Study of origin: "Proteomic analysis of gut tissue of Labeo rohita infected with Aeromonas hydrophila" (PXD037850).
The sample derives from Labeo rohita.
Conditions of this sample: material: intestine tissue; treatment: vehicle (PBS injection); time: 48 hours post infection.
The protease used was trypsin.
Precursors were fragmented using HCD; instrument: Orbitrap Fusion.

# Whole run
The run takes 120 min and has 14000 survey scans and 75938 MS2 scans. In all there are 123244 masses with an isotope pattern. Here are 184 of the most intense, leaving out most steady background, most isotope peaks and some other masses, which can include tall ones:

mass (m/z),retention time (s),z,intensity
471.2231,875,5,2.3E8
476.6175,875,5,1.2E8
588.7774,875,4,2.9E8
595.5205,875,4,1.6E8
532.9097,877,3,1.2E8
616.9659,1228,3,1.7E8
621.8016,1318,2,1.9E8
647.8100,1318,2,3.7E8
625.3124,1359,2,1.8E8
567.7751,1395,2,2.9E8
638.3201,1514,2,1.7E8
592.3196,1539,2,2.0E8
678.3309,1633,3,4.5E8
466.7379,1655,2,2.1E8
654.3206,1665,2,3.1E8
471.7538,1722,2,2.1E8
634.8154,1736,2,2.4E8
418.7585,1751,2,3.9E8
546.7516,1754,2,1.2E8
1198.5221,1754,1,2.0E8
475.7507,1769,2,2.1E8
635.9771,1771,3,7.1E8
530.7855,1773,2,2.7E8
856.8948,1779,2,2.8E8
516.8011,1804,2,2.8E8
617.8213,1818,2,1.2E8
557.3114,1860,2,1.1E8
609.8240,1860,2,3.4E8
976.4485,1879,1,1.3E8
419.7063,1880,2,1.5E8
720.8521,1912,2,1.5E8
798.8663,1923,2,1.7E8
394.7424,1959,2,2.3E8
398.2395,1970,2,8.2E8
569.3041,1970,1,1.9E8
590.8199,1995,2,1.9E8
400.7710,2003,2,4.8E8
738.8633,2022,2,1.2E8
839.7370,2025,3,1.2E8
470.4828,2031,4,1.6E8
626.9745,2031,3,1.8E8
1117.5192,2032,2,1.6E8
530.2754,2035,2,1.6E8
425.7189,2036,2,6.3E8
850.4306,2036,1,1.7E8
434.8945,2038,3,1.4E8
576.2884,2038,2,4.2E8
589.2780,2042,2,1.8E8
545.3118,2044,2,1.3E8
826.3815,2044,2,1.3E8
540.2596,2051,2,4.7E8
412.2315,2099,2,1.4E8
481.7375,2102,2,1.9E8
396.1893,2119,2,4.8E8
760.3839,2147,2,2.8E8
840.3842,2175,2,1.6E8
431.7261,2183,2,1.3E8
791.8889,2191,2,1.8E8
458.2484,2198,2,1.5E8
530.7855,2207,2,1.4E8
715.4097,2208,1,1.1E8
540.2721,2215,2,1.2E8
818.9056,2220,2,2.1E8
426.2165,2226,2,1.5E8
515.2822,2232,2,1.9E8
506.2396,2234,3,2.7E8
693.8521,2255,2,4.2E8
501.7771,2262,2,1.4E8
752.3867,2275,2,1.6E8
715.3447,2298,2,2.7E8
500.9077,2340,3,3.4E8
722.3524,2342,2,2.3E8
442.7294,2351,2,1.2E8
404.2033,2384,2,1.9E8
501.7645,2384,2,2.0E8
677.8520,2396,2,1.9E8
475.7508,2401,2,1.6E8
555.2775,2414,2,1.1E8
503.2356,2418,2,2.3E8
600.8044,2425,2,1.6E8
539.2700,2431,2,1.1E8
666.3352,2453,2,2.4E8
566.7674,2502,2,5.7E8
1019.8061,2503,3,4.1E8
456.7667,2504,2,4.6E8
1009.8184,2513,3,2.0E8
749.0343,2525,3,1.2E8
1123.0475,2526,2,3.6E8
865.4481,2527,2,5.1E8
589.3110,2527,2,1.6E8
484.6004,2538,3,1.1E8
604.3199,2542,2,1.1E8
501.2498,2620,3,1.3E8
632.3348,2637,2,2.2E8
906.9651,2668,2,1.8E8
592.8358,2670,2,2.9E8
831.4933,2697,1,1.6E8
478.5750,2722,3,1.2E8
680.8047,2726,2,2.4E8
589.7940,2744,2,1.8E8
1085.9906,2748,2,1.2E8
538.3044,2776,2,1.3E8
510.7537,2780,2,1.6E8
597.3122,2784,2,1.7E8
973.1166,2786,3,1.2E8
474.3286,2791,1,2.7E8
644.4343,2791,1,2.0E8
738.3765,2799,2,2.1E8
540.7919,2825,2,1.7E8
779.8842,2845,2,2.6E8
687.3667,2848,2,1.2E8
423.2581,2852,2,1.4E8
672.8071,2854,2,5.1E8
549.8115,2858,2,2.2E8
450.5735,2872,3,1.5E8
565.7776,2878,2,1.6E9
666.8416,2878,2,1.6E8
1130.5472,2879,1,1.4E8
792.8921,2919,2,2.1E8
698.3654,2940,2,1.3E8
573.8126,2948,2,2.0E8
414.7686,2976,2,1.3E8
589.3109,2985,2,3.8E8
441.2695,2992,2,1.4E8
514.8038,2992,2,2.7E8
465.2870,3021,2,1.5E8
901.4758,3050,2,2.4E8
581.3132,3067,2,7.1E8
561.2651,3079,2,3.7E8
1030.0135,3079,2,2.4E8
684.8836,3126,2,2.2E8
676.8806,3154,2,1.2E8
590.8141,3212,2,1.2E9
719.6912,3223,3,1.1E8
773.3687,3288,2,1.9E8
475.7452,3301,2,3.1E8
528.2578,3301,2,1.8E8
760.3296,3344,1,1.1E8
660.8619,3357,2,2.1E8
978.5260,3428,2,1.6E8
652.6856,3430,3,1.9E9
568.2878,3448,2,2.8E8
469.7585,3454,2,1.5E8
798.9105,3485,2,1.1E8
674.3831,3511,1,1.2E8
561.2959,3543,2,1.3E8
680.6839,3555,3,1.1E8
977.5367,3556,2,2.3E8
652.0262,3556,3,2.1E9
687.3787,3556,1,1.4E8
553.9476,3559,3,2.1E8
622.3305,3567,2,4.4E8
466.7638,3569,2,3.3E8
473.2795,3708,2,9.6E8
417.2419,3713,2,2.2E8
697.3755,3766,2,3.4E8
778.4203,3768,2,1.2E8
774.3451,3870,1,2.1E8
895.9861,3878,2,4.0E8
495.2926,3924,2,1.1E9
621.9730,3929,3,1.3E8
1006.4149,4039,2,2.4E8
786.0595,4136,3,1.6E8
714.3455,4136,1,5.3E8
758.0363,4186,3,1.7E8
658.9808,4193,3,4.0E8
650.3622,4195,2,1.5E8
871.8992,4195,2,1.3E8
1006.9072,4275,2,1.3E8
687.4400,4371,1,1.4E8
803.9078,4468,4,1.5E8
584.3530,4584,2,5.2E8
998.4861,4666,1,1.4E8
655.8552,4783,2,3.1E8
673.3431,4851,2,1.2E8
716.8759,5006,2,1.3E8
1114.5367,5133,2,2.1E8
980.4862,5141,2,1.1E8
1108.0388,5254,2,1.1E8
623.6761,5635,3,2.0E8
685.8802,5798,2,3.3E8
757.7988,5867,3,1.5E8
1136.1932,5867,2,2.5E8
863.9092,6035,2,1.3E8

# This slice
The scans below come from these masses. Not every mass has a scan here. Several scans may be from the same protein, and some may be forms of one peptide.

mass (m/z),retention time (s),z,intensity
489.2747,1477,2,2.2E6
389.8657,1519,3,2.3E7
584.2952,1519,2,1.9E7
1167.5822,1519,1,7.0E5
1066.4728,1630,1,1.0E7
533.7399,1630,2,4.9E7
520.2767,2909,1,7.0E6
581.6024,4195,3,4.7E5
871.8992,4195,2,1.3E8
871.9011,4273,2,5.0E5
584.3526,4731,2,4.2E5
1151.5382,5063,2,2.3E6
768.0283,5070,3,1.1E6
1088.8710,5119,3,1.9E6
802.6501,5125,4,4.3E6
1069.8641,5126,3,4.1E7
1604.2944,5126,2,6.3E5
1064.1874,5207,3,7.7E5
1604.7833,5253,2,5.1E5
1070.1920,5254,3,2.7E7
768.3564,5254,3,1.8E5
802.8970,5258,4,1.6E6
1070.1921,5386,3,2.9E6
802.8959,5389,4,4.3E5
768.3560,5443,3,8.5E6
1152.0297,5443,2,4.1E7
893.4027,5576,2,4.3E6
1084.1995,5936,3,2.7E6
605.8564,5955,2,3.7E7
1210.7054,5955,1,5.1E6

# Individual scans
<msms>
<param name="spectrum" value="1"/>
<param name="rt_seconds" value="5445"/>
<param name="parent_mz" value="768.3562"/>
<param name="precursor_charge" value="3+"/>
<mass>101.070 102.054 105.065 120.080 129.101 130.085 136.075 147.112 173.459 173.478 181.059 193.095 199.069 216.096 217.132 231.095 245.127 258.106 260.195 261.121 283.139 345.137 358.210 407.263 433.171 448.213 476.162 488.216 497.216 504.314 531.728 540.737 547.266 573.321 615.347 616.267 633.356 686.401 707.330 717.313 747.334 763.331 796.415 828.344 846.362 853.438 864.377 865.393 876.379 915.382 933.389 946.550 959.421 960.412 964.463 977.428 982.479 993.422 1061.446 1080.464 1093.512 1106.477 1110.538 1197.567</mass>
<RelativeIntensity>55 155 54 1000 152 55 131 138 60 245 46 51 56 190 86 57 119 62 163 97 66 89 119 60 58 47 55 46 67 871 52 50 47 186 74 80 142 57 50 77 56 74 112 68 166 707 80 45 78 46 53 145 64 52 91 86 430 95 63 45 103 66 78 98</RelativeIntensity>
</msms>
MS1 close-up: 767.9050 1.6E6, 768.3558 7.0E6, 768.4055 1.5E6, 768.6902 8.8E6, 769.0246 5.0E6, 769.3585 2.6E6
Best candidate: [Carbamyl]-AFNGKWETESQEGYEPFLK, probability 75%
Peaks accounted for: 120.080 Imm-F | 504.314 y4 | 853.438 y7 | 982.479 y8 | 216.096 internal-SQ | 260.195 y2 | 102.054 Imm-E | 129.101 y1-18 | 633.356 y5 | 147.112 y1 | 136.075 Imm-Y | 245.127 internal-PF | 358.210 internal-PFL | 796.415 y6 | 1093.512 y9-17 | 1197.567 y10 | 345.137 internal-ESQ | 217.132 internal-PF-28 | 1110.538 y9 | 615.347 y5-18 | 1106.477 b9 | 959.421 b8-18 | 258.106 internal-QE | 407.263 y3 | 231.095 internal-ET | 101.070 Imm-Q | 130.085 y1-17 | 960.412 b8-17

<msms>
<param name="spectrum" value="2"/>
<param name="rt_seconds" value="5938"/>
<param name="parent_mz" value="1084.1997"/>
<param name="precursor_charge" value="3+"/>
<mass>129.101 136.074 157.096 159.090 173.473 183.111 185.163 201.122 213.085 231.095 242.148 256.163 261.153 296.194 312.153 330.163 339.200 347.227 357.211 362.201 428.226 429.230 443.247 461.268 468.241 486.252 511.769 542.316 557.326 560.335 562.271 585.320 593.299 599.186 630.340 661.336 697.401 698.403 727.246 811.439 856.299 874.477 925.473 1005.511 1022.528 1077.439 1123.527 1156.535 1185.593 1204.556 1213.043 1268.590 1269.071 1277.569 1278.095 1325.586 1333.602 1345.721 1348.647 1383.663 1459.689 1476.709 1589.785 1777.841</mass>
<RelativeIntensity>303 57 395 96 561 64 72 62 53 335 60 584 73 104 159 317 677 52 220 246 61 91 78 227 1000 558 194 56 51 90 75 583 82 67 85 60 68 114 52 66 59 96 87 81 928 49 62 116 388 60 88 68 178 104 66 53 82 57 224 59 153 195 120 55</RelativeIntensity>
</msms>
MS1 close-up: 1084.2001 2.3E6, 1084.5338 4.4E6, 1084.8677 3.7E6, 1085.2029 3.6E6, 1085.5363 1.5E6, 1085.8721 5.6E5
Best candidate: [Carbamyl]-LVTEVIQNGDDFTWIQYYPNNHVVTNK, probability 90%
Peaks accounted for: 468.241 b4-18 | 1022.528 y9 | 339.200 b3-18 | 256.163 b2 | 585.320 b5 | 486.252 b4 | 157.096 b1 | 1185.593 y10 | 231.095 internal-TE | 330.163 internal-VTE | 129.101 a1 | 362.201 y3 | 461.268 y4 | 1348.647 y11 | 357.211 b3 | 1476.709 y12 | 511.769 y9^2+ | 312.153 internal-VTE-18 | 1459.689 y12-17 | 1589.785 y13 | 698.403 b6 | 159.090 Imm-W | 429.230 internal-VTEV | 560.335 y5 | 1213.043 y20^2+ | 925.473 y8 | 593.299 y10^2+ | 1005.511 y9-17 | 443.247 internal-TEVI | 562.271 internal-PNNHV | 261.153 y2 | 697.401 y6 | 811.439 y7 | 183.111 internal-VT-18 | 201.122 internal-VT | 428.226 internal-WIQ | 242.148 internal-IQ | 661.336 internal-PNNHVV | 136.074 Imm-Y | 213.085 internal-TE-18 | 557.326 a5

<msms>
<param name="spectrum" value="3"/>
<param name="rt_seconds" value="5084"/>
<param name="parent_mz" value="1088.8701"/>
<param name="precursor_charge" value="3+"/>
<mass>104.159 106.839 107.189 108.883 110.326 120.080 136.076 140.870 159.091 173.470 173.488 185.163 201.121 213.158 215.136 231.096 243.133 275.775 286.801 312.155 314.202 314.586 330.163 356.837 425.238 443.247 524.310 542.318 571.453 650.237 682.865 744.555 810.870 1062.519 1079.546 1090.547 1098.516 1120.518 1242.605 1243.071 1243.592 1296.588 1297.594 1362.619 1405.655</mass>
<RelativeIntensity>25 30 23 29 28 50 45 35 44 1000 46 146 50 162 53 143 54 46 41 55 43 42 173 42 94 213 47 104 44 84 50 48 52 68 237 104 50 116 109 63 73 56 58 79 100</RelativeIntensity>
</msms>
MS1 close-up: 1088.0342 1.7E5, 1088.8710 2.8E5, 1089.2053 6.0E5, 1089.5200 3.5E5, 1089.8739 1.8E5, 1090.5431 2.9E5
Best candidate: LVTEVIQNGDDFTWIQYYPNNH[Carbamidomethyl]VVTNK, probability 35%
Peaks accounted for: 1079.546 y9 | 443.247 b4 | 330.163 internal-VTE | 213.158 b2 | 185.163 a2 | 1242.605 y10 | 542.318 b5 | 1405.655 y11 | 425.238 b4-18 | 1062.519 y9-17 | 1296.588 y21-18^2+ | 120.080 Imm-F | 1098.516 y17^2+ | 524.310 b5-18 | 136.076 Imm-Y | 159.091 Imm-W | 314.202 b3

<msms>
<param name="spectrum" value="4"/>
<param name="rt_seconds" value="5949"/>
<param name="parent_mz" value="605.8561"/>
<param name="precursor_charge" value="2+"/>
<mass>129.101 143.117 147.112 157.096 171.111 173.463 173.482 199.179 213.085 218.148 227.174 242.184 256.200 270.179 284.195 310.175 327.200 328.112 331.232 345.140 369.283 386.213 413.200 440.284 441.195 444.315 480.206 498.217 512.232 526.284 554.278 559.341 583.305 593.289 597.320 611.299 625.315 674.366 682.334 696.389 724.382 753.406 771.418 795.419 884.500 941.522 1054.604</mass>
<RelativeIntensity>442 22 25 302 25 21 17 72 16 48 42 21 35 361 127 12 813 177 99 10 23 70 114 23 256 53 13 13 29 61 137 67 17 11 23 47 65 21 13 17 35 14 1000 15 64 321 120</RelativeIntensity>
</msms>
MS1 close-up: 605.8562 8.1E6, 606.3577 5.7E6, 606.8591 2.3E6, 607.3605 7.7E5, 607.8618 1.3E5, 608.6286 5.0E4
Best candidate: [Carbamyl]-IIGIPDDIIAK, probability 90%
Peaks accounted for: 771.418 y7 | 327.200 b3 | 129.101 a1 | 270.179 b2 | 941.522 y9 | 157.096 b1 | 441.195 internal-IPDD | 328.112 internal-PDD | 554.278 internal-PDDII | 284.195 internal-IGI | 1054.604 y10 | 331.232 y3 | 199.179 internal-II-28 | 386.213 y7^2+ | 559.341 y5 | 625.315 internal-PDDIIA | 884.500 y8 | 444.315 y4 | 218.148 y2 | 227.174 internal-II | 171.111 internal-IG | 147.112 y1 | 440.284 b4 | 143.117 internal-IG-28 | 674.366 y6 | 242.184 a2 | 213.085 internal-PD | 753.406 y7-18

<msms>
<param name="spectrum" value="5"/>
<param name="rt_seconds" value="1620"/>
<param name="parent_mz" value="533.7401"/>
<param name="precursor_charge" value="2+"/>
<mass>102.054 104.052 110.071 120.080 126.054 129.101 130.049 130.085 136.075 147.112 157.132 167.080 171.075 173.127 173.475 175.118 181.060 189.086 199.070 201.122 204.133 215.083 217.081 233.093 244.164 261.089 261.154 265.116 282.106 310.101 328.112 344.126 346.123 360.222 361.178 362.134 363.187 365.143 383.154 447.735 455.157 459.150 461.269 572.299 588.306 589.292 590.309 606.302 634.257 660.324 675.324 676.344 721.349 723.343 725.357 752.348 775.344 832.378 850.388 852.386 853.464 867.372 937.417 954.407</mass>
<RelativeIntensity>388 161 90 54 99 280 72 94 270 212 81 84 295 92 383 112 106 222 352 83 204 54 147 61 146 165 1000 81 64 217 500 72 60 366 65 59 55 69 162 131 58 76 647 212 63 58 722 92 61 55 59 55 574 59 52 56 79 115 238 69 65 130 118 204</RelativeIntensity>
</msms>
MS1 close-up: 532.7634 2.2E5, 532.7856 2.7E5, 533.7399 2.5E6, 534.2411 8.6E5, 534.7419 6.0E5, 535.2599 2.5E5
Best candidate: ESEMETVGGK, probability 99%
Peaks accounted for: 261.154 y3 | 590.309 y6 | 461.269 y5 | 721.349 y7 | 328.112 b3-18 | 102.054 a1 | 360.222 y4 | 199.070 b2-18 | 129.101 y1-18 | 850.388 y8 | 189.086 a2 | 147.112 y1 | 572.299 y6-18 | 204.133 y2 | 261.089 internal-EM | 104.052 Imm-M | 217.081 b2 | 937.417 y9 | 832.378 y8-18 | 130.085 y1-17 | 173.127 internal-TV-28 | 201.122 internal-TV | 459.150 b4-18 | 344.126 internal-MET-18 | 361.178 y7^2+ | 233.093 internal-EM-28 | 346.123 b3 | 362.134 internal-MET

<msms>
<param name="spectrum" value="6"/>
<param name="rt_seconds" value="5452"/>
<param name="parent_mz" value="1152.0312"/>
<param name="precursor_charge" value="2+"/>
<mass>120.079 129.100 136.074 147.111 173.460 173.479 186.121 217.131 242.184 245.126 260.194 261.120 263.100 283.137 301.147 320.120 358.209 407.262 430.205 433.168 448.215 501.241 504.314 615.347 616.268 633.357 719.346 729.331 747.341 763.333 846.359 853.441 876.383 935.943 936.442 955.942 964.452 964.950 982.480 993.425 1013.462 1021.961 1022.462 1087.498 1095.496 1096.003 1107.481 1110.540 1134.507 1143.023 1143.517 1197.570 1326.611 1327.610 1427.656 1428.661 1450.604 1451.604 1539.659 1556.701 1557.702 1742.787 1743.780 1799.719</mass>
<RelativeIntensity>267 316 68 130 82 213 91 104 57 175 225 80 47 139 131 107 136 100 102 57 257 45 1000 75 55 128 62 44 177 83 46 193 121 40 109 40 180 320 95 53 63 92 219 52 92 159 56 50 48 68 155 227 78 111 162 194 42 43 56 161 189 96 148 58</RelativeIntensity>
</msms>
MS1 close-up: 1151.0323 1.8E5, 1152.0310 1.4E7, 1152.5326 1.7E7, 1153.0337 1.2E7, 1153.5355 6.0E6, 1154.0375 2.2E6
Best candidate: [Carbamyl]-AFNGKWETESQEGYEPFLK, probability 85%
Peaks accounted for: 504.314 y4 | 964.950 y16^2+ 13C | 129.100 y1-18 | 120.079 Imm-F | 1197.570 y10 | 260.194 y2 | 1428.661 y12 13C | 853.441 y7 | 1557.702 y13 13C | 964.452 y16^2+ | 747.341 b6 | 245.126 internal-PF | 1427.656 y12 | 1556.701 y13 | 1143.517 parent-17^2+ | 1743.780 y14 13C | 358.209 internal-PFL | 147.111 y1 | 633.357 y5 | 876.383 b7 | 1327.610 y11 13C | 217.131 internal-PF-28 | 407.262 y3 | 1742.787 y14 | 982.480 y8 | 186.121 internal-GK | 1326.611 y11 | 615.347 y5-18 | 1143.023 parent-18^2+ | 136.074 Imm-Y | 1799.719 b15 | 242.184 y2-18 | 1539.659 y13-17 | 1110.540 y9 | 501.241 internal-GKWE | 729.331 b6-18 | 1451.604 b12 13C | 1450.604 b12 | 935.943 y15^2+ | 955.942 y16-17^2+

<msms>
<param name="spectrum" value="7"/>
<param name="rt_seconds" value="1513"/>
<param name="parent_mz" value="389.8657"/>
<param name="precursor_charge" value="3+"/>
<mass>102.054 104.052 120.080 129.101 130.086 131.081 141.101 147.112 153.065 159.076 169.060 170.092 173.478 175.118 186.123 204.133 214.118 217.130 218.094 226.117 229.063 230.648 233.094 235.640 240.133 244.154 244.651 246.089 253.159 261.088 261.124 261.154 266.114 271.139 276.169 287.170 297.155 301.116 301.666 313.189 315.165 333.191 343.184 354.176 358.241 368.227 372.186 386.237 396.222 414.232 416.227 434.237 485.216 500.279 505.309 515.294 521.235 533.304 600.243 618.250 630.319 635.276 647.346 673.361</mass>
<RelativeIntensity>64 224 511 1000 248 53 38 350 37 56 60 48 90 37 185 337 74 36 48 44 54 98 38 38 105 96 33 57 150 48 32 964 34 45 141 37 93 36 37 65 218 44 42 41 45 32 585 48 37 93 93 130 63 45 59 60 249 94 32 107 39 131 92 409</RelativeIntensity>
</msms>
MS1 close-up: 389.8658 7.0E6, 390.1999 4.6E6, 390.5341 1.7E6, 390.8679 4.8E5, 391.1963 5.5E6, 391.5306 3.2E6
Best candidate: FKGTVNMEGGK, probability 99%
Peaks accounted for: 129.101 y1-18 | 261.154 y3 | 372.186 y4-18 | 120.080 Imm-F | 147.112 y1 | 204.133 y2 | 521.235 y5 | 130.086 y1-17 | 104.052 Imm-M | 315.165 internal-TVN | 186.123 y2-18 | 276.169 b2 | 635.276 y6 | 434.237 b4 | 618.250 y6-17 | 533.304 b5 | 297.155 internal-TVN-18 | 416.227 b4-18 | 647.346 b6 | 214.118 internal-VN | 102.054 Imm-E | 515.294 b5-18 | 505.309 a5 | 246.089 internal-NM | 159.076 internal-GT | 131.081 y3^2+ | 261.088 internal-ME | 386.237 internal-KGTV | 218.094 internal-NM-28 | 333.191 b3 | 630.319 b6-17 | 233.094 internal-ME-28 | 287.170 internal-KGT | 261.124 y5^2+

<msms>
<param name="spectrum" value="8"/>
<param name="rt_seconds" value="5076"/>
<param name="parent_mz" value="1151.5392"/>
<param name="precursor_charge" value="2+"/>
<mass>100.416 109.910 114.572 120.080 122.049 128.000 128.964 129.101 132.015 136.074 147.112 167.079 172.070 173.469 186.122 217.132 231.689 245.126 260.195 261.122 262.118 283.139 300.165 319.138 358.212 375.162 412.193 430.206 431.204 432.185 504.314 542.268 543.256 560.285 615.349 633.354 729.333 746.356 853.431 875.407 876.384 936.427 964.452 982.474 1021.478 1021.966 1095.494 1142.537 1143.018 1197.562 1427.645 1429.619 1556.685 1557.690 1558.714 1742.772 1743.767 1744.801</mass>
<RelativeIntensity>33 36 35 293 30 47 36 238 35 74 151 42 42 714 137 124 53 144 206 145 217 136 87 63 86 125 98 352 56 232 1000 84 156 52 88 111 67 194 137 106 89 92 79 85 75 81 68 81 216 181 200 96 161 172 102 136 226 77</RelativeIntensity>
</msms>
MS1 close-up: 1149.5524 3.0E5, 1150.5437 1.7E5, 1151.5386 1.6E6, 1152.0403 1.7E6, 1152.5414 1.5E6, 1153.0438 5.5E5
Compared with scan 6, the neutral mass is about 0.98 Da lighter. Recurring here: that scan's y5, y7, y8, y10, y12, y13, y14 and y16^2+. Moved by the same mass: that scan's b6 to 746.356, b7 to 875.407.
Best candidate: [Acetyl]-AFNGKWETESQEGYEPFLK, probability 99%
Peaks accounted for: 504.314 y4 | 120.080 Imm-F | 129.101 y1-18 | 432.185 b4 | 1743.767 y14 13C | 262.118 internal-FN | 1143.018 parent-17^2+ | 260.195 y2 | 1427.645 y12 | 746.356 b6 | 1197.562 y10 | 1557.690 y13 13C | 1556.685 y13 | 543.256 b5-17 | 147.112 y1 | 261.122 b2 | 245.126 internal-PF | 853.431 y7 | 186.122 internal-GK | 1742.772 y14 | 375.162 b3 | 217.132 internal-PF-28 | 633.354 y5 | 875.407 b7 | 615.349 y5-18 | 300.165 internal-NGK | 358.212 internal-PFL | 982.474 y8 | 542.268 b5-18 | 1142.537 parent-18^2+ | 964.452 y16^2+ | 1021.478 y17^2+ | 136.074 Imm-Y | 729.333 b6-17 | 319.138 internal-FNG | 560.285 b5 | 172.070 internal-NG

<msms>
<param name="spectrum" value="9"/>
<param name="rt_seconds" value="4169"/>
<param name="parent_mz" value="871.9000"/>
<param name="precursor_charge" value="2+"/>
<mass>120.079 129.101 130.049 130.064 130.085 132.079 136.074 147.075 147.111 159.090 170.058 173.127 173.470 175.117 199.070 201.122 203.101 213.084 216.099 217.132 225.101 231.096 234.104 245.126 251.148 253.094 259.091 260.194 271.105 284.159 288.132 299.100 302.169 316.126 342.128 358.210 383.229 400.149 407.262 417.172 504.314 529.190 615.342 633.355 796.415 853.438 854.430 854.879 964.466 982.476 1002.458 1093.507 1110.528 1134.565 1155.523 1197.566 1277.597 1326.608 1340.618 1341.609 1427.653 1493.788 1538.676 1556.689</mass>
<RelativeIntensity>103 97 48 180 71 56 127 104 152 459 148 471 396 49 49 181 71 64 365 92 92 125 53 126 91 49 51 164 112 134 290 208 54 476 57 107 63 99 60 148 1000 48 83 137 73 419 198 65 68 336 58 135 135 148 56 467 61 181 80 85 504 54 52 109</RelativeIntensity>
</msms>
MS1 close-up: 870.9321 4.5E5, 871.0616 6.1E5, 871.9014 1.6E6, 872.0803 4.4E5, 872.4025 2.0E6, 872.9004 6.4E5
Compared with scan 8, the neutral mass is about 559.28 Da lighter. Shared peaks include that scan's y2, y4, y5, y7, y8, y10, y12 and y13. Shifted by that mass: scan 8's b7 to 316.126 (b2 here).
Best candidate: WETESQEGYEPFLK, probability 99%
Peaks accounted for: 504.314 y4 | 1427.653 y12 | 316.126 b2 | 1197.566 y10 | 159.090 Imm-W | 853.438 y7 | 982.476 y8 | 288.132 a2 | 1326.608 y11 | 260.194 y2 | 147.111 y1 | 417.172 b3 | 633.355 y5 | 1093.507 y9-17 | 1110.528 y9 | 136.074 Imm-Y | 245.126 internal-PF | 231.096 internal-ET | 1556.689 y13 | 358.210 internal-PFL | 120.079 Imm-F | 129.101 y1-18 | 217.132 internal-PF-28 | 615.342 y5-18 | 796.415 y6 | 130.085 y1-17 | 203.101 internal-ET-28 | 964.466 y8-18 | 213.084 internal-ET-18 | 407.262 y3 | 1538.676 y13-18

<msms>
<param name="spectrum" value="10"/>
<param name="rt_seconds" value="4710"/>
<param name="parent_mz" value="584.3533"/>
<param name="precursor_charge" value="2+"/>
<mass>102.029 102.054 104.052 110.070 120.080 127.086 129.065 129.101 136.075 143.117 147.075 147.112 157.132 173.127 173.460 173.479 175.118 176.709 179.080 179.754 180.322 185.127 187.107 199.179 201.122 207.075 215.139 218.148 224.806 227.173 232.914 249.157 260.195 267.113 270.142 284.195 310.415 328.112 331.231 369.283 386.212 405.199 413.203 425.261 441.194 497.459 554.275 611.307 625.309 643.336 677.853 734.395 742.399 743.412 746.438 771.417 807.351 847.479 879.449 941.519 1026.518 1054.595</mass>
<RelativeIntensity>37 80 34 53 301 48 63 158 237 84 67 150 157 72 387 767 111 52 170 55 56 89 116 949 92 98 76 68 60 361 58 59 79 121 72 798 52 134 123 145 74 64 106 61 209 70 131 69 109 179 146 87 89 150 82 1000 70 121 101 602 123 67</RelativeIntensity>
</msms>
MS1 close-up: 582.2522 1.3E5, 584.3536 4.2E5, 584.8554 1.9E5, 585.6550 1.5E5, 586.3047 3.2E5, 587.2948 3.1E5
Compared with scan 4, this peptide measures about 43.01 Da lighter. Shared peaks include that scan's y1, y2, y3, y7, y7^2+, y9 and y10. Moved by the same mass: scan 4's b2 to 227.173, b3 to 284.195.
Best candidate: IIGIPDDIIAK, probability 99%
Peaks accounted for: 771.417 y7 | 199.179 a2 | 284.195 b3 | 941.519 y9 | 227.173 b2 | 441.194 internal-IPDD | 129.101 y1-18 | 157.132 internal-IA-28 | 147.112 y1 | 328.112 internal-PDD | 554.275 internal-PDDII | 331.231 y3 | 625.309 internal-PDDIIA | 201.122 y2-17 | 185.127 internal-IA | 386.212 y7^2+ | 218.148 y2 | 1054.595 y10

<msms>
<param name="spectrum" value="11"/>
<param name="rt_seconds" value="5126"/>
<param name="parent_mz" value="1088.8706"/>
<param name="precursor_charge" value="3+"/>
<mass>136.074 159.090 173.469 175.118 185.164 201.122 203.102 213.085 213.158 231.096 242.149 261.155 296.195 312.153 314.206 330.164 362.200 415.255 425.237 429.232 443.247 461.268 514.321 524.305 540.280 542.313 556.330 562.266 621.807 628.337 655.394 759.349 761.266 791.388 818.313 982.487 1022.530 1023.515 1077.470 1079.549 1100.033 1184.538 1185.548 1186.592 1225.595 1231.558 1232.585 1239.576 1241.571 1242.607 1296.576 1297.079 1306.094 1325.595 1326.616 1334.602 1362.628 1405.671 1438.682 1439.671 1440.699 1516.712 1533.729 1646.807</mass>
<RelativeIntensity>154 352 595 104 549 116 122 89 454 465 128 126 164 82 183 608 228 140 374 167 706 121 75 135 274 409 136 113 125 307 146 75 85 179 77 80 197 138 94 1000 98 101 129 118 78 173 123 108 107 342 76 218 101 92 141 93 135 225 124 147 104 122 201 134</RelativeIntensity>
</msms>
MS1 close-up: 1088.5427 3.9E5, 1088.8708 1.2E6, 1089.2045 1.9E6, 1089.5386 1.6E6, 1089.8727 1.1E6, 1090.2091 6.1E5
Compared with scan 2, this peptide measures about 14.01 Da heavier. Recurring here: that scan's y2, y3 and y4.
Best candidate: LVTEVIQNGDDFTWIQYYPNNH[Carbamidomethyl]VVTNK, probability 70%
Peaks accounted for: 1079.549 y9 | 443.247 b4 | 330.164 internal-VTE | 185.164 a2 | 231.096 internal-TE | 213.158 b2 | 542.313 b5 | 425.237 b4-18 | 159.090 Imm-W | 1242.607 y10 | 540.280 y9^2+ | 362.200 y3 | 1405.671 y11 | 1297.079 y21-17^2+ | 1533.729 y12 | 314.206 b3 | 429.232 internal-VTEV | 296.195 b3-18 | 136.074 Imm-Y | 655.394 b6 | 524.305 b5-18 | 1646.807 y13 | 242.149 internal-IQ | 261.155 y2 | 621.807 y10^2+ | 1516.712 y12-17 | 203.102 internal-TE-28 | 461.268 y4 | 201.122 internal-VT | 1241.571 y20^2+ | 1184.538 y19^2+ | 213.085 internal-TE-18 | 312.153 internal-VTE-18 | 982.487 y8 | 1225.595 y10-17 | 1296.576 y21-18^2+ | 514.321 a5

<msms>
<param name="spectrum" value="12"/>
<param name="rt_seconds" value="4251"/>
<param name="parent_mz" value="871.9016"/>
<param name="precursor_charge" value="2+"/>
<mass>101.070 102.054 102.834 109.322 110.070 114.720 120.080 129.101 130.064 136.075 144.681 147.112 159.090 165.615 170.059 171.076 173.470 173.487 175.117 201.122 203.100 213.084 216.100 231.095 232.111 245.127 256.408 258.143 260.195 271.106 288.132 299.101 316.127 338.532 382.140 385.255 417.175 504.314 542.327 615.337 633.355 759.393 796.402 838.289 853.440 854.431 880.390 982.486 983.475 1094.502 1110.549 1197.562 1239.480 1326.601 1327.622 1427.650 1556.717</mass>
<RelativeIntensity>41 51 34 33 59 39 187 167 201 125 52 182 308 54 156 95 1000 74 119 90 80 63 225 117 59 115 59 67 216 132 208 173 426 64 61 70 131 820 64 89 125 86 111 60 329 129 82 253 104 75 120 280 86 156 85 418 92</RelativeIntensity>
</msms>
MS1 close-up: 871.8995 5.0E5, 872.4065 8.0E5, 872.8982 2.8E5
The same precursor as scan 9. Recurring here: that scan's y5, y7, y8, y9, y10, y11, y12 and y13.
Best candidate: WETESQEGYEPFLK, probability 99%
Peaks accounted for: 504.314 y4 | 316.127 b2 | 1427.650 y12 | 853.440 y7 | 159.090 Imm-W | 1197.562 y10 | 982.486 y8 | 260.195 y2 | 288.132 a2 | 120.080 Imm-F | 147.112 y1 | 129.101 y1-18 | 1326.601 y11 | 417.175 b3 | 633.355 y5 | 136.075 Imm-Y | 1110.549 y9 | 231.095 internal-ET | 245.127 internal-PF | 1556.717 y13 | 615.337 y5-18 | 1239.480 b10 | 203.100 internal-ET-28 | 213.084 internal-ET-18 | 102.054 Imm-E | 101.070 Imm-Q

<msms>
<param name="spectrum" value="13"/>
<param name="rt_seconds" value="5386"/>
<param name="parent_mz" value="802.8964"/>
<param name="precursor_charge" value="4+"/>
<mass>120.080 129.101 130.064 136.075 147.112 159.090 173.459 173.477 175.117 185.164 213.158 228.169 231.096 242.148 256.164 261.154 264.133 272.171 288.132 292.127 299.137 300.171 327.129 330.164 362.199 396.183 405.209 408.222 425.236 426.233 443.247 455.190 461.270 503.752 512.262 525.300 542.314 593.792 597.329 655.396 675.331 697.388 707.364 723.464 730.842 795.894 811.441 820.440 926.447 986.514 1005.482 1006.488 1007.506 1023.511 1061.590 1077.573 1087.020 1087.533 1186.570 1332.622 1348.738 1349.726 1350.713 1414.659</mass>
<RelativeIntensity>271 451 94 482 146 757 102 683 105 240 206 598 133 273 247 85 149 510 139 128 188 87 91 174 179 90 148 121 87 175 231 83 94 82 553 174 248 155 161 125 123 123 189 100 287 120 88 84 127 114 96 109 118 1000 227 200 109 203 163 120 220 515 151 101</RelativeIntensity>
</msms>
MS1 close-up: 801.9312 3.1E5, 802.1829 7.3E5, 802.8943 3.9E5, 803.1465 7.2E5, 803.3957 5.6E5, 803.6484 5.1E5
Compared with scan 2, this peptide measures about 42.02 Da lighter. Recurring here: that scan's y2, y3, y4, y6 and y7.
Best candidate: LVTEVIQNGDDFTWIQYYPN[Deamidated]NHVVTNK, probability 75%; else LVTEVIQNGDDFTWIQYYPNN[Deamidated]HVVTNK, probability 20%
The peaks do not settle the modification site.
Peaks accounted for, assuming the first: 1023.511 y9 | 159.090 Imm-W | 512.262 y9^2+ | 136.075 Imm-Y | 129.101 y1-18 | 730.842 y12-17^2+ | 242.148 internal-IQ | 120.080 Imm-F | 542.314 b5 | 185.164 a2 | 443.247 b4 | 213.158 b2 | 299.137 internal-YY-28 | 362.199 y3 | 330.164 internal-VTE | 1186.570 y10 | 593.792 y10^2+ | 264.133 internal-QY-28 | 405.209 internal-IQY | 147.112 y1 | 288.132 internal-TW | 231.096 internal-TE | 292.127 internal-QY | 655.396 b6 | 697.388 y6 | 675.331 y11^2+ | 1332.622 y11-17 | 795.894 y13^2+ | 1006.488 y9-17 | 1414.659 b13-18 | 461.270 y4 | 327.129 internal-YY | 811.441 y7 | 425.236 b4-18 | 300.171 internal-WI | 261.154 y2 | 455.190 internal-QYY | 503.752 y9-17^2+

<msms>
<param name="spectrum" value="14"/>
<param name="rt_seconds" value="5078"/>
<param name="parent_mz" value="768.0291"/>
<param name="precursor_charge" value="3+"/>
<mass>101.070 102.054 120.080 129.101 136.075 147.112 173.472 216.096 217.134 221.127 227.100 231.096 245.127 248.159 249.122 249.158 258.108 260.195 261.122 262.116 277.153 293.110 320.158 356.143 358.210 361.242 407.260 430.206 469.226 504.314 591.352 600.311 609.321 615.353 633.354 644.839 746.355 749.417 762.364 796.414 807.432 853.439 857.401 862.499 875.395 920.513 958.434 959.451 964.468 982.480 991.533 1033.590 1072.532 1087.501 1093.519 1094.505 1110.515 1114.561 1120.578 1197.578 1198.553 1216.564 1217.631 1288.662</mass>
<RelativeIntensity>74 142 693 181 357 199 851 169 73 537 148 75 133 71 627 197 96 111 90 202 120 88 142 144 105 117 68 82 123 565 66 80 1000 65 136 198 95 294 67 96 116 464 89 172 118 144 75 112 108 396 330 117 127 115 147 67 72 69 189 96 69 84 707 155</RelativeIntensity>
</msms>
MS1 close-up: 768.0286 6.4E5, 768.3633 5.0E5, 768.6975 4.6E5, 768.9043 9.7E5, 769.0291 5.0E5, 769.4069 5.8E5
Same neutral mass as scan 8, in a different charge state and at about the same time. Shared peaks include that scan's b7, y1, y2, y4, y5, y7, y8 and y10.
Best candidate: [Acetyl]-AFNGKWETESQEGYEPFLK, probability 99%
Peaks accounted for: 120.080 Imm-F | 504.314 y4 | 853.439 y7 | 982.480 y8 | 136.075 Imm-Y | 147.112 y1 | 129.101 y1-18 | 1093.519 y9-17 | 102.054 Imm-E | 633.354 y5 | 875.395 b7 | 260.195 y2 | 358.210 internal-PFL | 1197.578 y10 | 796.414 y6 | 746.355 b6 | 261.122 b2 | 958.434 b8-18 | 101.070 Imm-Q | 407.260 y3 | 615.353 y5-18

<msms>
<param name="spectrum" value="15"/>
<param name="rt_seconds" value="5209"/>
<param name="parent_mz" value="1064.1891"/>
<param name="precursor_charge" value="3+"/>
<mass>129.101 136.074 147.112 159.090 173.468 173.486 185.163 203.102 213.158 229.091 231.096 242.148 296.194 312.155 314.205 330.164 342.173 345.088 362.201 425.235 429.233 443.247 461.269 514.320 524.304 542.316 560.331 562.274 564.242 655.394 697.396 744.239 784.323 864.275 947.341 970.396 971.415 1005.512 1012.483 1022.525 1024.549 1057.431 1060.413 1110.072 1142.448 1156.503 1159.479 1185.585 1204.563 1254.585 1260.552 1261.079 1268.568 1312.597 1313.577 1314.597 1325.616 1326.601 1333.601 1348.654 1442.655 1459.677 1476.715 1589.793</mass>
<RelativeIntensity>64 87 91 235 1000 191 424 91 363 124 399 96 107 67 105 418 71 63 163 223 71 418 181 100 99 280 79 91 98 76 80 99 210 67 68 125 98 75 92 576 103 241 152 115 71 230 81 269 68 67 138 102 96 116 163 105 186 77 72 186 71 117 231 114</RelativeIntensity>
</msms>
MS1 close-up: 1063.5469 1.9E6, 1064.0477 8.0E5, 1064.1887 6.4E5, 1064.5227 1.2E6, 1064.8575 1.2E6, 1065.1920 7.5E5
Best candidate: LVTEVIQN[Ammonia-loss]GDDFTWIQYYPNNHVVTNK, probability 40%; else LVTEVIQ[Ammonia-loss]NGDDFTWIQYYPNNHVVTNK, probability 30%
The peaks do not settle the modification site.
Peaks accounted for, assuming the first: 1022.525 y9 | 185.163 a2 | 330.164 internal-VTE | 443.247 b4 | 231.096 internal-TE | 213.158 b2 | 542.316 b5 | 1185.585 y10 | 159.090 Imm-W | 1476.715 y12 | 425.235 b4-18 | 1348.654 y11 | 461.269 y4 | 362.201 y3 | 229.091 internal-NN | 1459.677 y12-17 | 1589.793 y13 | 296.194 b3-18 | 1314.597 b12 | 314.205 b3 | 514.320 a5 | 524.304 b5-18 | 242.148 internal-IQ | 1268.568 y21^2+ | 1012.483 y16^2+ | 147.112 y1 | 203.102 internal-TE-28 | 136.074 Imm-Y | 697.396 y6 | 560.331 y5 | 655.394 b6 | 1005.512 y9-17 | 429.233 internal-VTEV | 312.155 internal-VTE-18 | 129.101 y1-18

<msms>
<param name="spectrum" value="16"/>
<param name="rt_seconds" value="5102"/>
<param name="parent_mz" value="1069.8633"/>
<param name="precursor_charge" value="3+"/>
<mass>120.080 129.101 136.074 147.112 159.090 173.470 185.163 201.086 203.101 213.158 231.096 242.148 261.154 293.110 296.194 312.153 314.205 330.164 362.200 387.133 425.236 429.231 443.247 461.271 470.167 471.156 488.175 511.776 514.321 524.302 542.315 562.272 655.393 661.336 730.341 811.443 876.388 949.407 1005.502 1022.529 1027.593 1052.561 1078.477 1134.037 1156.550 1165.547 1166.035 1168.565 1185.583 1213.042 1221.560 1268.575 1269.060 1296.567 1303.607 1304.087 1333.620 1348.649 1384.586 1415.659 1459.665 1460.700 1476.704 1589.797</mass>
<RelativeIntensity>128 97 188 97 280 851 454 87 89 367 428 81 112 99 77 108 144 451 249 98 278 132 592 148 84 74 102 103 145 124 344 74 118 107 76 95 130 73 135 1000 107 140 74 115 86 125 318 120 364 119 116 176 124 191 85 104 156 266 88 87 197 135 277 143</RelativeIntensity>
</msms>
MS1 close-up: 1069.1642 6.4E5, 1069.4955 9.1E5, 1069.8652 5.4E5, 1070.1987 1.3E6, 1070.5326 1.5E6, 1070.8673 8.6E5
Compared with scan 2, the neutral mass is about 43.01 Da lighter. Recurring here: scan 2's y7, y9, y9^2+, y10, y11, y12, y13 and y20^2+. Moved by the same mass: that scan's b2 to 213.158, b3 to 314.205, b4 to 443.247, b5 to 542.315, b6 to 655.393.
Best candidate: LVTEVIQNGDDFTWIQYYPNNHVVTNK, probability 99%
Peaks accounted for: 1022.529 y9 | 443.247 b4 | 185.163 a2 | 330.164 internal-VTE | 231.096 internal-TE | 213.158 b2 | 1185.583 y10 | 542.315 b5 | 159.090 Imm-W | 425.236 b4-18 | 1476.704 y12 | 1348.649 y11 | 362.200 y3 | 1459.665 y12-17 | 136.074 Imm-Y | 1268.575 y21-17^2+ | 1333.620 y22^2+ | 461.271 y4 | 514.321 a5 | 314.205 b3 | 1589.797 y13 | 1005.502 y9-17 | 429.231 internal-VTEV | 120.080 Imm-F | 524.302 b5-18 | 1168.565 y10-17 | 1213.042 y20^2+ | 655.393 b6 | 261.154 y2 | 312.153 internal-VTE-18 | 661.336 internal-PNNHVV | 511.776 y9^2+ | 147.112 y1 | 129.101 y1-18 | 811.443 y7 | 203.101 internal-TE-28 | 1415.659 b13-17 | 242.148 internal-IQ | 296.194 b3-18 | 730.341 y12-17^2+ | 562.272 internal-PNNHV

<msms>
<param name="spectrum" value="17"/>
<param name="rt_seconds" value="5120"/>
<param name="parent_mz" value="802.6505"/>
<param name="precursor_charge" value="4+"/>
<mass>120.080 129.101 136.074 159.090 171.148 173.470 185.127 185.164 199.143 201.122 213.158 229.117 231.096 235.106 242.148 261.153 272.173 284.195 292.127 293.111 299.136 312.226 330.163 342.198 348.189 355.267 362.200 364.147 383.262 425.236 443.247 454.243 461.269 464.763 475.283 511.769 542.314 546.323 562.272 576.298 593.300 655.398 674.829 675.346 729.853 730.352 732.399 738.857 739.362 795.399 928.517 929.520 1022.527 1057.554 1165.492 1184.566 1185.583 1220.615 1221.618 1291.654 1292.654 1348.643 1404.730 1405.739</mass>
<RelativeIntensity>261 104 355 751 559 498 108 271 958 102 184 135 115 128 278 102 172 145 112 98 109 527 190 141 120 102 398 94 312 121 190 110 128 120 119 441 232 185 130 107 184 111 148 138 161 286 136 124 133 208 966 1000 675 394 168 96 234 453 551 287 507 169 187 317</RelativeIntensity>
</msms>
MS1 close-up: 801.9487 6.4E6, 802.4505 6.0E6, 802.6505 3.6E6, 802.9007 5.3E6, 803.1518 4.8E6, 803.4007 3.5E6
Same neutral mass as scan 16, at another charge and at about the same time. Shared peaks include scan 16's b6, y2, y3, y4, y9, y9^2+, y10 and y11.
Best candidate: LVTEVIQNGDDFTWIQYYPNNHVVTNK, probability 99%
Peaks accounted for: 159.090 Imm-W | 1022.527 y9 | 511.769 y9^2+ | 362.200 y3 | 136.074 Imm-Y | 730.352 y12-17^2+ | 185.164 a2 | 120.080 Imm-F | 1185.583 y10 | 542.314 b5 | 795.399 y13^2+ | 443.247 b4 | 330.163 internal-VTE | 213.158 b2 | 593.300 y10^2+ | 1348.643 y11 | 729.853 y12-18^2+ | 674.829 y11^2+ | 342.198 internal-EVI | 739.362 y12^2+ 13C | 562.272 internal-PNNHV | 461.269 y4 | 738.857 y12^2+ | 425.236 b4-18 | 655.398 b6 | 129.101 y1-18 | 261.153 y2 | 1184.566 b11 | 364.147 internal-DFT

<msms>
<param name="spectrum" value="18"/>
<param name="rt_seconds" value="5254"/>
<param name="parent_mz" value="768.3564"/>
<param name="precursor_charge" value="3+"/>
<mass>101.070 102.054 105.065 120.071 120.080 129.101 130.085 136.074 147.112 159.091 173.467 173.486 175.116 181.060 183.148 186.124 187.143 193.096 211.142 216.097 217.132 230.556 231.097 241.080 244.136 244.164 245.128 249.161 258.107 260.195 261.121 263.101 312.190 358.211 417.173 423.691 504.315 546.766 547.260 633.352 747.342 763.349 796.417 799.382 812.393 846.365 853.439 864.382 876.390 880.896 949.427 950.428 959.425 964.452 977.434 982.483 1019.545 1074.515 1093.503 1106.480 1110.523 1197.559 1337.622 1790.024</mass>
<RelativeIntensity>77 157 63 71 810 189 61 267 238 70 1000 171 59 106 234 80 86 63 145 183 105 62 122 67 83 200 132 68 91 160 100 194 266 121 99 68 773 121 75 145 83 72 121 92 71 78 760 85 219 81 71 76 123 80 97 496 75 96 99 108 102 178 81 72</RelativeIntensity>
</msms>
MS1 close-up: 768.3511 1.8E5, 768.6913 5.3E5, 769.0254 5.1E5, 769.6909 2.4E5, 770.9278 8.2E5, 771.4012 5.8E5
The same neutral mass as scan 6, at another charge, but 3 min earlier. The peaks in common include that scan's y2, y4, y5, y7, y8, y9, y10 and y16^2+.
Best candidate: [Carbamyl]-AFNGKWETESQEGYEPFLK, probability 80%
Peaks accounted for: 120.080 Imm-F | 504.315 y4 | 853.439 y7 | 982.483 y8 | 136.074 Imm-Y | 147.112 y1 | 876.390 b7 | 129.101 y1-18 | 216.097 internal-SQ | 1197.559 y10 | 260.195 y2 | 102.054 Imm-E | 633.352 y5 | 245.128 internal-PF | 959.425 b8-18 | 231.097 internal-ET | 358.211 internal-PFL | 796.417 y6 | 546.766 y9-18^2+ | 1106.480 b9 | 217.132 internal-PF-28 | 1110.523 y9 | 417.173 internal-WET | 1093.503 y9-17 | 977.434 b8 | 258.107 internal-QE | 747.342 b6 | 964.452 y16^2+ | 186.124 internal-GK | 101.070 Imm-Q | 547.260 y9-17^2+ | 159.091 Imm-W | 130.085 y1-17

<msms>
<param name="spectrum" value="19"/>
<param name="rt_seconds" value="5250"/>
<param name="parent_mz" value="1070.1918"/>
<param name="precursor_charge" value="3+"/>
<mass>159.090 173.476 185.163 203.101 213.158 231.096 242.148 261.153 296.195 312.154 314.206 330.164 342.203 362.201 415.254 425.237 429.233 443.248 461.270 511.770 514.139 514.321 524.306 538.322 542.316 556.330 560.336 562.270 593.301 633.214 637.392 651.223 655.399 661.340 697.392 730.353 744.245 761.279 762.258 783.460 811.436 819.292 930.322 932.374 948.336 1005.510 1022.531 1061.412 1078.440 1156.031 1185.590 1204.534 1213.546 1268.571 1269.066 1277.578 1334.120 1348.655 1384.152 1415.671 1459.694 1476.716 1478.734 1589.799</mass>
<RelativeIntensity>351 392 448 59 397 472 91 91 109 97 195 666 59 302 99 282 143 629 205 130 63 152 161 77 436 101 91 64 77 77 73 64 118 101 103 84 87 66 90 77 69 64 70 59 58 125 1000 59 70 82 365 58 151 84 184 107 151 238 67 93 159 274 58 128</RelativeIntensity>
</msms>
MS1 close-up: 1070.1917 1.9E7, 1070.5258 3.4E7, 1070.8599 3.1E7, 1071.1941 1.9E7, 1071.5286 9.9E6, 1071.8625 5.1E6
Compared with scan 17, the neutral mass is about 0.98 Da heavier. The peaks in common include scan 17's y2, y3, y4, y9, y9^2+, y10, y10^2+ and y11.
Best candidate: LVTEVIQN[Deamidated]GDDFTWIQYYPNNHVVTNK, probability 99%
Peaks accounted for: 1022.531 y9 | 330.164 internal-VTE | 443.248 b4 | 231.096 internal-TE | 185.163 a2 | 542.316 b5 | 213.158 b2 | 1185.590 y10 | 159.090 Imm-W | 362.201 y3 | 425.237 b4-18 | 1476.716 y12 | 1348.655 y11 | 461.270 y4 | 314.206 b3 | 1269.066 y21-17^2+ | 524.306 b5-18 | 1459.694 y12-17 | 514.321 a5 | 1334.120 y22^2+ | 1213.546 y20^2+ | 429.233 internal-VTEV | 511.770 y9^2+ | 1589.799 y13 | 1005.510 y9-17 | 655.399 b6 | 296.195 b3-18 | 1277.578 y21^2+ | 697.392 y6 | 661.340 internal-PNNHVV | 415.254 a4 | 312.154 internal-VTE-18 | 1415.671 b13-18 | 560.336 y5 | 242.148 internal-IQ | 261.153 y2 | 730.353 y12-17^2+ | 1268.571 y21-18^2+ | 1156.031 y19^2+ | 783.460 b7 | 593.301 y10^2+ | 637.392 b6-18 | 811.436 y7 | 562.270 internal-PNNHV | 342.203 internal-EVI | 203.101 internal-TE-28 | 1204.534 y20-18^2+

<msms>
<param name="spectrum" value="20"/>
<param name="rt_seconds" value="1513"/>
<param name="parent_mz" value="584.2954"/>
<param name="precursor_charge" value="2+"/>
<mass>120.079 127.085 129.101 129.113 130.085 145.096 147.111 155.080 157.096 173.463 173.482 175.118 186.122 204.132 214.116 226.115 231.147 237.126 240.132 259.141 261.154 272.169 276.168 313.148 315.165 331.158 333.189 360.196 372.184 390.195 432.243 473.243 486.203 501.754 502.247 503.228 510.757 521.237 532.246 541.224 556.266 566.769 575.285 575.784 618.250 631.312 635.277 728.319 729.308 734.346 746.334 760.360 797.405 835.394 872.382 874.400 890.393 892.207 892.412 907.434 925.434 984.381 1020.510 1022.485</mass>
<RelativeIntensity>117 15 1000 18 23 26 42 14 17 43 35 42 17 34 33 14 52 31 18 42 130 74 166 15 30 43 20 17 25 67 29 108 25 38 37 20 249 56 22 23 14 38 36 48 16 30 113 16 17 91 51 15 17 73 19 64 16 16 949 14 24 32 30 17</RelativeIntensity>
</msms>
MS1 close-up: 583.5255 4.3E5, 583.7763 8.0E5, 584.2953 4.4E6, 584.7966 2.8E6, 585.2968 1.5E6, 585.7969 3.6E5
Same neutral mass as scan 7, in a different charge state and at about the same time. Shared peaks include that scan's b2, b3, y1, y2, y3, y5 and y6.
Best candidate: FKGTVNMEGGK, probability 99%
Peaks accounted for: 129.101 y1-18 | 892.412 y9 | 510.757 y10^2+ | 276.168 b2 | 261.154 y3 | 120.079 Imm-F | 635.277 y6 | 734.346 y7 | 835.394 y8 | 390.195 y4 | 874.400 y9-18 | 521.237 y5 | 575.784 parent-17^2+ | 259.141 b2-17 | 147.111 y1 | 501.754 y10-18^2+ | 502.247 y10-17^2+ | 575.285 parent-18^2+ | 204.132 y2 | 214.116 internal-VN | 1020.510 y10 | 315.165 internal-TVN | 372.184 y4-18 | 130.085 y1-17 | 503.228 y5-18 | 333.189 b3 | 186.122 y2-18 | 618.250 y6-17 | 890.393 b8-17 | 907.434 b8

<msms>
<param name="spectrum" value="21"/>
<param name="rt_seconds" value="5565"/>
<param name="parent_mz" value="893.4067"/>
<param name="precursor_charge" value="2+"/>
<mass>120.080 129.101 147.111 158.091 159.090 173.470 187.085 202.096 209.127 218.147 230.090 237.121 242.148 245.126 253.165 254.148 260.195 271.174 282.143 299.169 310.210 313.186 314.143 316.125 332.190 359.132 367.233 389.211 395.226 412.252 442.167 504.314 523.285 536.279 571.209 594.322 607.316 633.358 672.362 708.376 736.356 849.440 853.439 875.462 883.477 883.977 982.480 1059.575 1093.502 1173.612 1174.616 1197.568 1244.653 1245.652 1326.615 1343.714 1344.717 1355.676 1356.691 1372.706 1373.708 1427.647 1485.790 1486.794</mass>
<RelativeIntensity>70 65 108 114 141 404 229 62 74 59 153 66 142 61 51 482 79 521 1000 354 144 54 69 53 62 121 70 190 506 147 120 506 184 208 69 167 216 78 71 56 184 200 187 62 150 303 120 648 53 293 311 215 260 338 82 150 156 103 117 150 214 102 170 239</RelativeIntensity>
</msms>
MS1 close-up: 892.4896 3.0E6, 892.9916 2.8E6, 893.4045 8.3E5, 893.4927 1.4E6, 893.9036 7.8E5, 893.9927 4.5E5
Compared with scan 12, this peptide measures about 43.01 Da heavier. Recurring here: that scan's y2, y4, y5, y7, y8, y10, y11 and y12. Shifted by that mass: scan 12's b2 to 359.132.
Best candidate: [Carbamyl]-WETESQEGYEPFLK, probability 90%
Peaks accounted for: 504.314 y4 | 1197.568 y10 | 853.439 y7 | 230.090 b1 | 159.090 Imm-W | 359.132 b2 | 982.480 y8 | 442.167 b3-18 | 147.111 y1 | 1427.647 y12 | 1326.615 y11 | 260.195 y2 | 633.358 y5 | 120.080 Imm-F | 571.209 b4-18 | 129.101 y1-18 | 202.096 a1 | 1093.502 y9-17

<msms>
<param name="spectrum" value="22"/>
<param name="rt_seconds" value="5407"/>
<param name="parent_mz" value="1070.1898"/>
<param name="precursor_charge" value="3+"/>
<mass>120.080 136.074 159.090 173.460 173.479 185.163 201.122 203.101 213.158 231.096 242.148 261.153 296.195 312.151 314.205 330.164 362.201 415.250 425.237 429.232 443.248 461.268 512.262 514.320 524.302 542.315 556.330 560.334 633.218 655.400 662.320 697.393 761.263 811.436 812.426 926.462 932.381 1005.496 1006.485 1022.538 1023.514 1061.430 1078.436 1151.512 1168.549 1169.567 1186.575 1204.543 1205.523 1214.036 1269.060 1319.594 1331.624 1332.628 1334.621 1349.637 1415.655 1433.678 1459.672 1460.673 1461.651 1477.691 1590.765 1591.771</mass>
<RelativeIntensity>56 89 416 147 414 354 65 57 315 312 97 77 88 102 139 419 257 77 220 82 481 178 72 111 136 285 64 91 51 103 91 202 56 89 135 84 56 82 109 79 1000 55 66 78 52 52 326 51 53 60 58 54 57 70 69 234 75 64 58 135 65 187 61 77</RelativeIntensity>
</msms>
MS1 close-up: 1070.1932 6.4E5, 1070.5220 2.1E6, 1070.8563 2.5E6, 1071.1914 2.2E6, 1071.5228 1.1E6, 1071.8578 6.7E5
Same precursor as scan 19, but 3 min later. A modification may sit on another residue here, which would move the fragments between the two sites. The peaks in common include scan 19's b4, b5, b6, y2, y3, y4, y5 and y6.
Best candidate: LVTEVIQNGDDFTWIQYYPNN[Deamidated]HVVTNK, probability 55%; else LVTEVIQNGDDFTWIQYYPN[Deamidated]NHVVTNK, probability 45%
The peaks do not settle the modification site.
Peaks accounted for, assuming the first: 1023.514 y9 | 443.248 b4 | 330.164 internal-VTE | 159.090 Imm-W | 185.163 a2 | 1186.575 y10 | 213.158 b2 | 231.096 internal-TE | 542.315 b5 | 362.201 y3 | 1349.637 y11 | 425.237 b4-18 | 697.393 y6 | 1477.691 y12 | 461.268 y4 | 314.205 b3 | 524.302 b5-18 | 812.426 y7 | 1460.673 y12-17 | 514.320 a5 | 1006.485 y9-17 | 655.400 b6 | 312.151 internal-VTE-18 | 242.148 internal-IQ | 560.334 y5 | 662.320 internal-PNN[Deamidated]HVV | 136.074 Imm-Y | 296.195 b3-18 | 926.462 y8 | 429.232 internal-VTEV | 1005.496 y9-18 | 261.153 y2 | 1591.771 y13 13C | 415.250 a4 | 1415.655 b13-17 | 512.262 y9^2+ | 201.122 internal-VT | 1590.765 y13 | 1459.672 y12-18 | 1269.060 y21-17^2+ | 203.101 internal-TE-28 | 120.080 Imm-F | 1204.543 y20-18^2+

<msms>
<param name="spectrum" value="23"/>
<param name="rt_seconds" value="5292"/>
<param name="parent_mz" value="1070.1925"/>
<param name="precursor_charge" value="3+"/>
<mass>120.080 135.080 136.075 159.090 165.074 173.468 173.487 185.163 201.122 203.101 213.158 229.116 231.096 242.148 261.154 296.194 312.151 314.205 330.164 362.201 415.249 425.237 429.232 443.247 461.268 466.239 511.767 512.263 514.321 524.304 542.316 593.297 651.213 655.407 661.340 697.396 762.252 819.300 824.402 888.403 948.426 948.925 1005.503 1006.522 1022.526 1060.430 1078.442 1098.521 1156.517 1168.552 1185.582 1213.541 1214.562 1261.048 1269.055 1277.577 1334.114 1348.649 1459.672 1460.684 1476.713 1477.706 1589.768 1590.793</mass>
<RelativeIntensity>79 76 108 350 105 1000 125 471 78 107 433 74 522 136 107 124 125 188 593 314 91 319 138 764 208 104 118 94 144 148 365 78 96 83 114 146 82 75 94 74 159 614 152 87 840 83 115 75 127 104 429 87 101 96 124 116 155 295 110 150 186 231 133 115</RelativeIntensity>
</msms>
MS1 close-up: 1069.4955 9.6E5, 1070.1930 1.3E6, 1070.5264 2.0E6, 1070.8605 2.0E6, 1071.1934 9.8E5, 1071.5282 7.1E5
Best candidate: LVTEVIQN[Deamidated]GDDFTWIQYYPNNHVVTNK, probability 25%; else LVTEVIQNGDDFTWIQ[Deamidated]YYPNNHVVTNK, probability 20%
The peaks do not settle the modification site.
Peaks accounted for, assuming the first: 1022.526 y9 | 443.247 b4 | 330.164 internal-VTE | 231.096 internal-TE | 185.163 a2 | 213.158 b2 | 1185.582 y10 | 542.316 b5 | 159.090 Imm-W | 425.237 b4-18 | 362.201 y3 | 1348.649 y11 | 1477.706 y12 13C | 461.268 y4 | 314.205 b3 | 1476.713 y12 | 1334.114 y22^2+ | 1005.503 y9-17 | 1460.684 y12-17 13C | 524.304 b5-18 | 697.396 y6 | 514.321 a5 | 429.232 internal-VTEV | 242.148 internal-IQ | 312.151 internal-VTE-18 | 1269.055 y21-17^2+ | 296.194 b3-18 | 511.767 y9^2+ | 1277.577 y21^2+ | 661.340 internal-PNNHVV | 1459.672 y12-17 | 136.075 Imm-Y | 261.154 y2 | 203.101 internal-TE-28 | 415.249 a4 | 1213.541 y20^2+ | 120.080 Imm-F | 201.122 internal-VT | 593.297 y10^2+ | 229.116 internal-EV

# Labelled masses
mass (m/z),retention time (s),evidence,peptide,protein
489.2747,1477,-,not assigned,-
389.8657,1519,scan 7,FKGTVNMEGGK,Gastrotropin-like protein (A0A498LG54)
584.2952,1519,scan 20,FKGTVNMEGGK,Gastrotropin-like protein (A0A498LG54)
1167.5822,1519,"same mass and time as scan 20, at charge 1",FKGTVNMEGGK,Gastrotropin-like protein (A0A498LG54)
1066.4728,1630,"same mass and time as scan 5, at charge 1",ESEMETVGGK,Gastrotropin-like protein (A0A498LG54)
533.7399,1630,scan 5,ESEMETVGGK,Gastrotropin-like protein (A0A498LG54)
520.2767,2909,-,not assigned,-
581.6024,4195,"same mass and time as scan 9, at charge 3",WETESQEGYEPFLK,Gastrotropin-like protein (A0A498LG54)
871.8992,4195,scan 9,WETESQEGYEPFLK,Gastrotropin-like protein (A0A498LG54)
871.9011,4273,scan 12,WETESQEGYEPFLK,Gastrotropin-like protein (A0A498LG54)
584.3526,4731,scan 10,IIGIPDDIIAK,Gastrotropin-like protein (A0A498LG54)
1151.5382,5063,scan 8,[Acetyl]-AFNGKWETESQEGYEPFLK,Gastrotropin-like protein (A0A498LG54)
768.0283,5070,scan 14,[Acetyl]-AFNGKWETESQEGYEPFLK,Gastrotropin-like protein (A0A498LG54)
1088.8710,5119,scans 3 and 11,LVTEVIQNGDDFTWIQYYPNNH[Carbamidomethyl]VVTNK (uncertain),"Gastrotropin-like protein (A0A498LG54), if the peptide is right"
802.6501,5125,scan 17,LVTEVIQNGDDFTWIQYYPNNHVVTNK,Gastrotropin-like protein (A0A498LG54)
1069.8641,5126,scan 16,LVTEVIQNGDDFTWIQYYPNNHVVTNK,Gastrotropin-like protein (A0A498LG54)
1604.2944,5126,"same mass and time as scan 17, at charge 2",LVTEVIQNGDDFTWIQYYPNNHVVTNK,Gastrotropin-like protein (A0A498LG54)
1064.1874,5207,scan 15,LVTEVIQN[Ammonia-loss]GDDFTWIQYYPNNHVVTNK (only a guess),"Gastrotropin-like protein (A0A498LG54), if the peptide is right"
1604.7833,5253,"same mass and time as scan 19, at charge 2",LVTEVIQN[Deamidated]GDDFTWIQYYPNNHVVTNK,Gastrotropin-like protein (A0A498LG54)
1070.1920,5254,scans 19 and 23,LVTEVIQN[Deamidated]GDDFTWIQYYPNNHVVTNK,Gastrotropin-like protein (A0A498LG54)
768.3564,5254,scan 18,[Carbamyl]-AFNGKWETESQEGYEPFLK (uncertain),"Gastrotropin-like protein (A0A498LG54), if the peptide is right"
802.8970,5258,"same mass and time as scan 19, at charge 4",LVTEVIQN[Deamidated]GDDFTWIQYYPNNHVVTNK,Gastrotropin-like protein (A0A498LG54)
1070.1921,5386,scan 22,LVTEVIQNGDDFTWIQYYPNN[Deamidated]HVVTNK (site uncertain),Gastrotropin-like protein (A0A498LG54)
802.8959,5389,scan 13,LVTEVIQNGDDFTWIQYYPN[Deamidated]NHVVTNK (site uncertain),Gastrotropin-like protein (A0A498LG54)
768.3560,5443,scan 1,[Carbamyl]-AFNGKWETESQEGYEPFLK (uncertain),"Gastrotropin-like protein (A0A498LG54), if the peptide is right"
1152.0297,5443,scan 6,[Carbamyl]-AFNGKWETESQEGYEPFLK,Gastrotropin-like protein (A0A498LG54)
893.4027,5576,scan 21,[Carbamyl]-WETESQEGYEPFLK,Gastrotropin-like protein (A0A498LG54)
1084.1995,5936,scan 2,[Carbamyl]-LVTEVIQNGDDFTWIQYYPNNHVVTNK,Gastrotropin-like protein (A0A498LG54)
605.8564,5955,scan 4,[Carbamyl]-IIGIPDDIIAK,Gastrotropin-like protein (A0A498LG54)
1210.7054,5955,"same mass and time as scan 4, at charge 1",[Carbamyl]-IIGIPDDIIAK,Gastrotropin-like protein (A0A498LG54)

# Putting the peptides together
- Scans 2, 4, 5, 6, 7, 8, 9, 10, 12, 13, 14, 16, 17, 19, 20, 21 and 22: 6 peptides of Gastrotropin-like protein (ROHU_003058, A0A498LG54). These scans cover residues 2-31, 37-63, 69-78 and 80-90 of its 131 residues. Scans 1, 3, 11, 15, 18 and 23 may belong here too.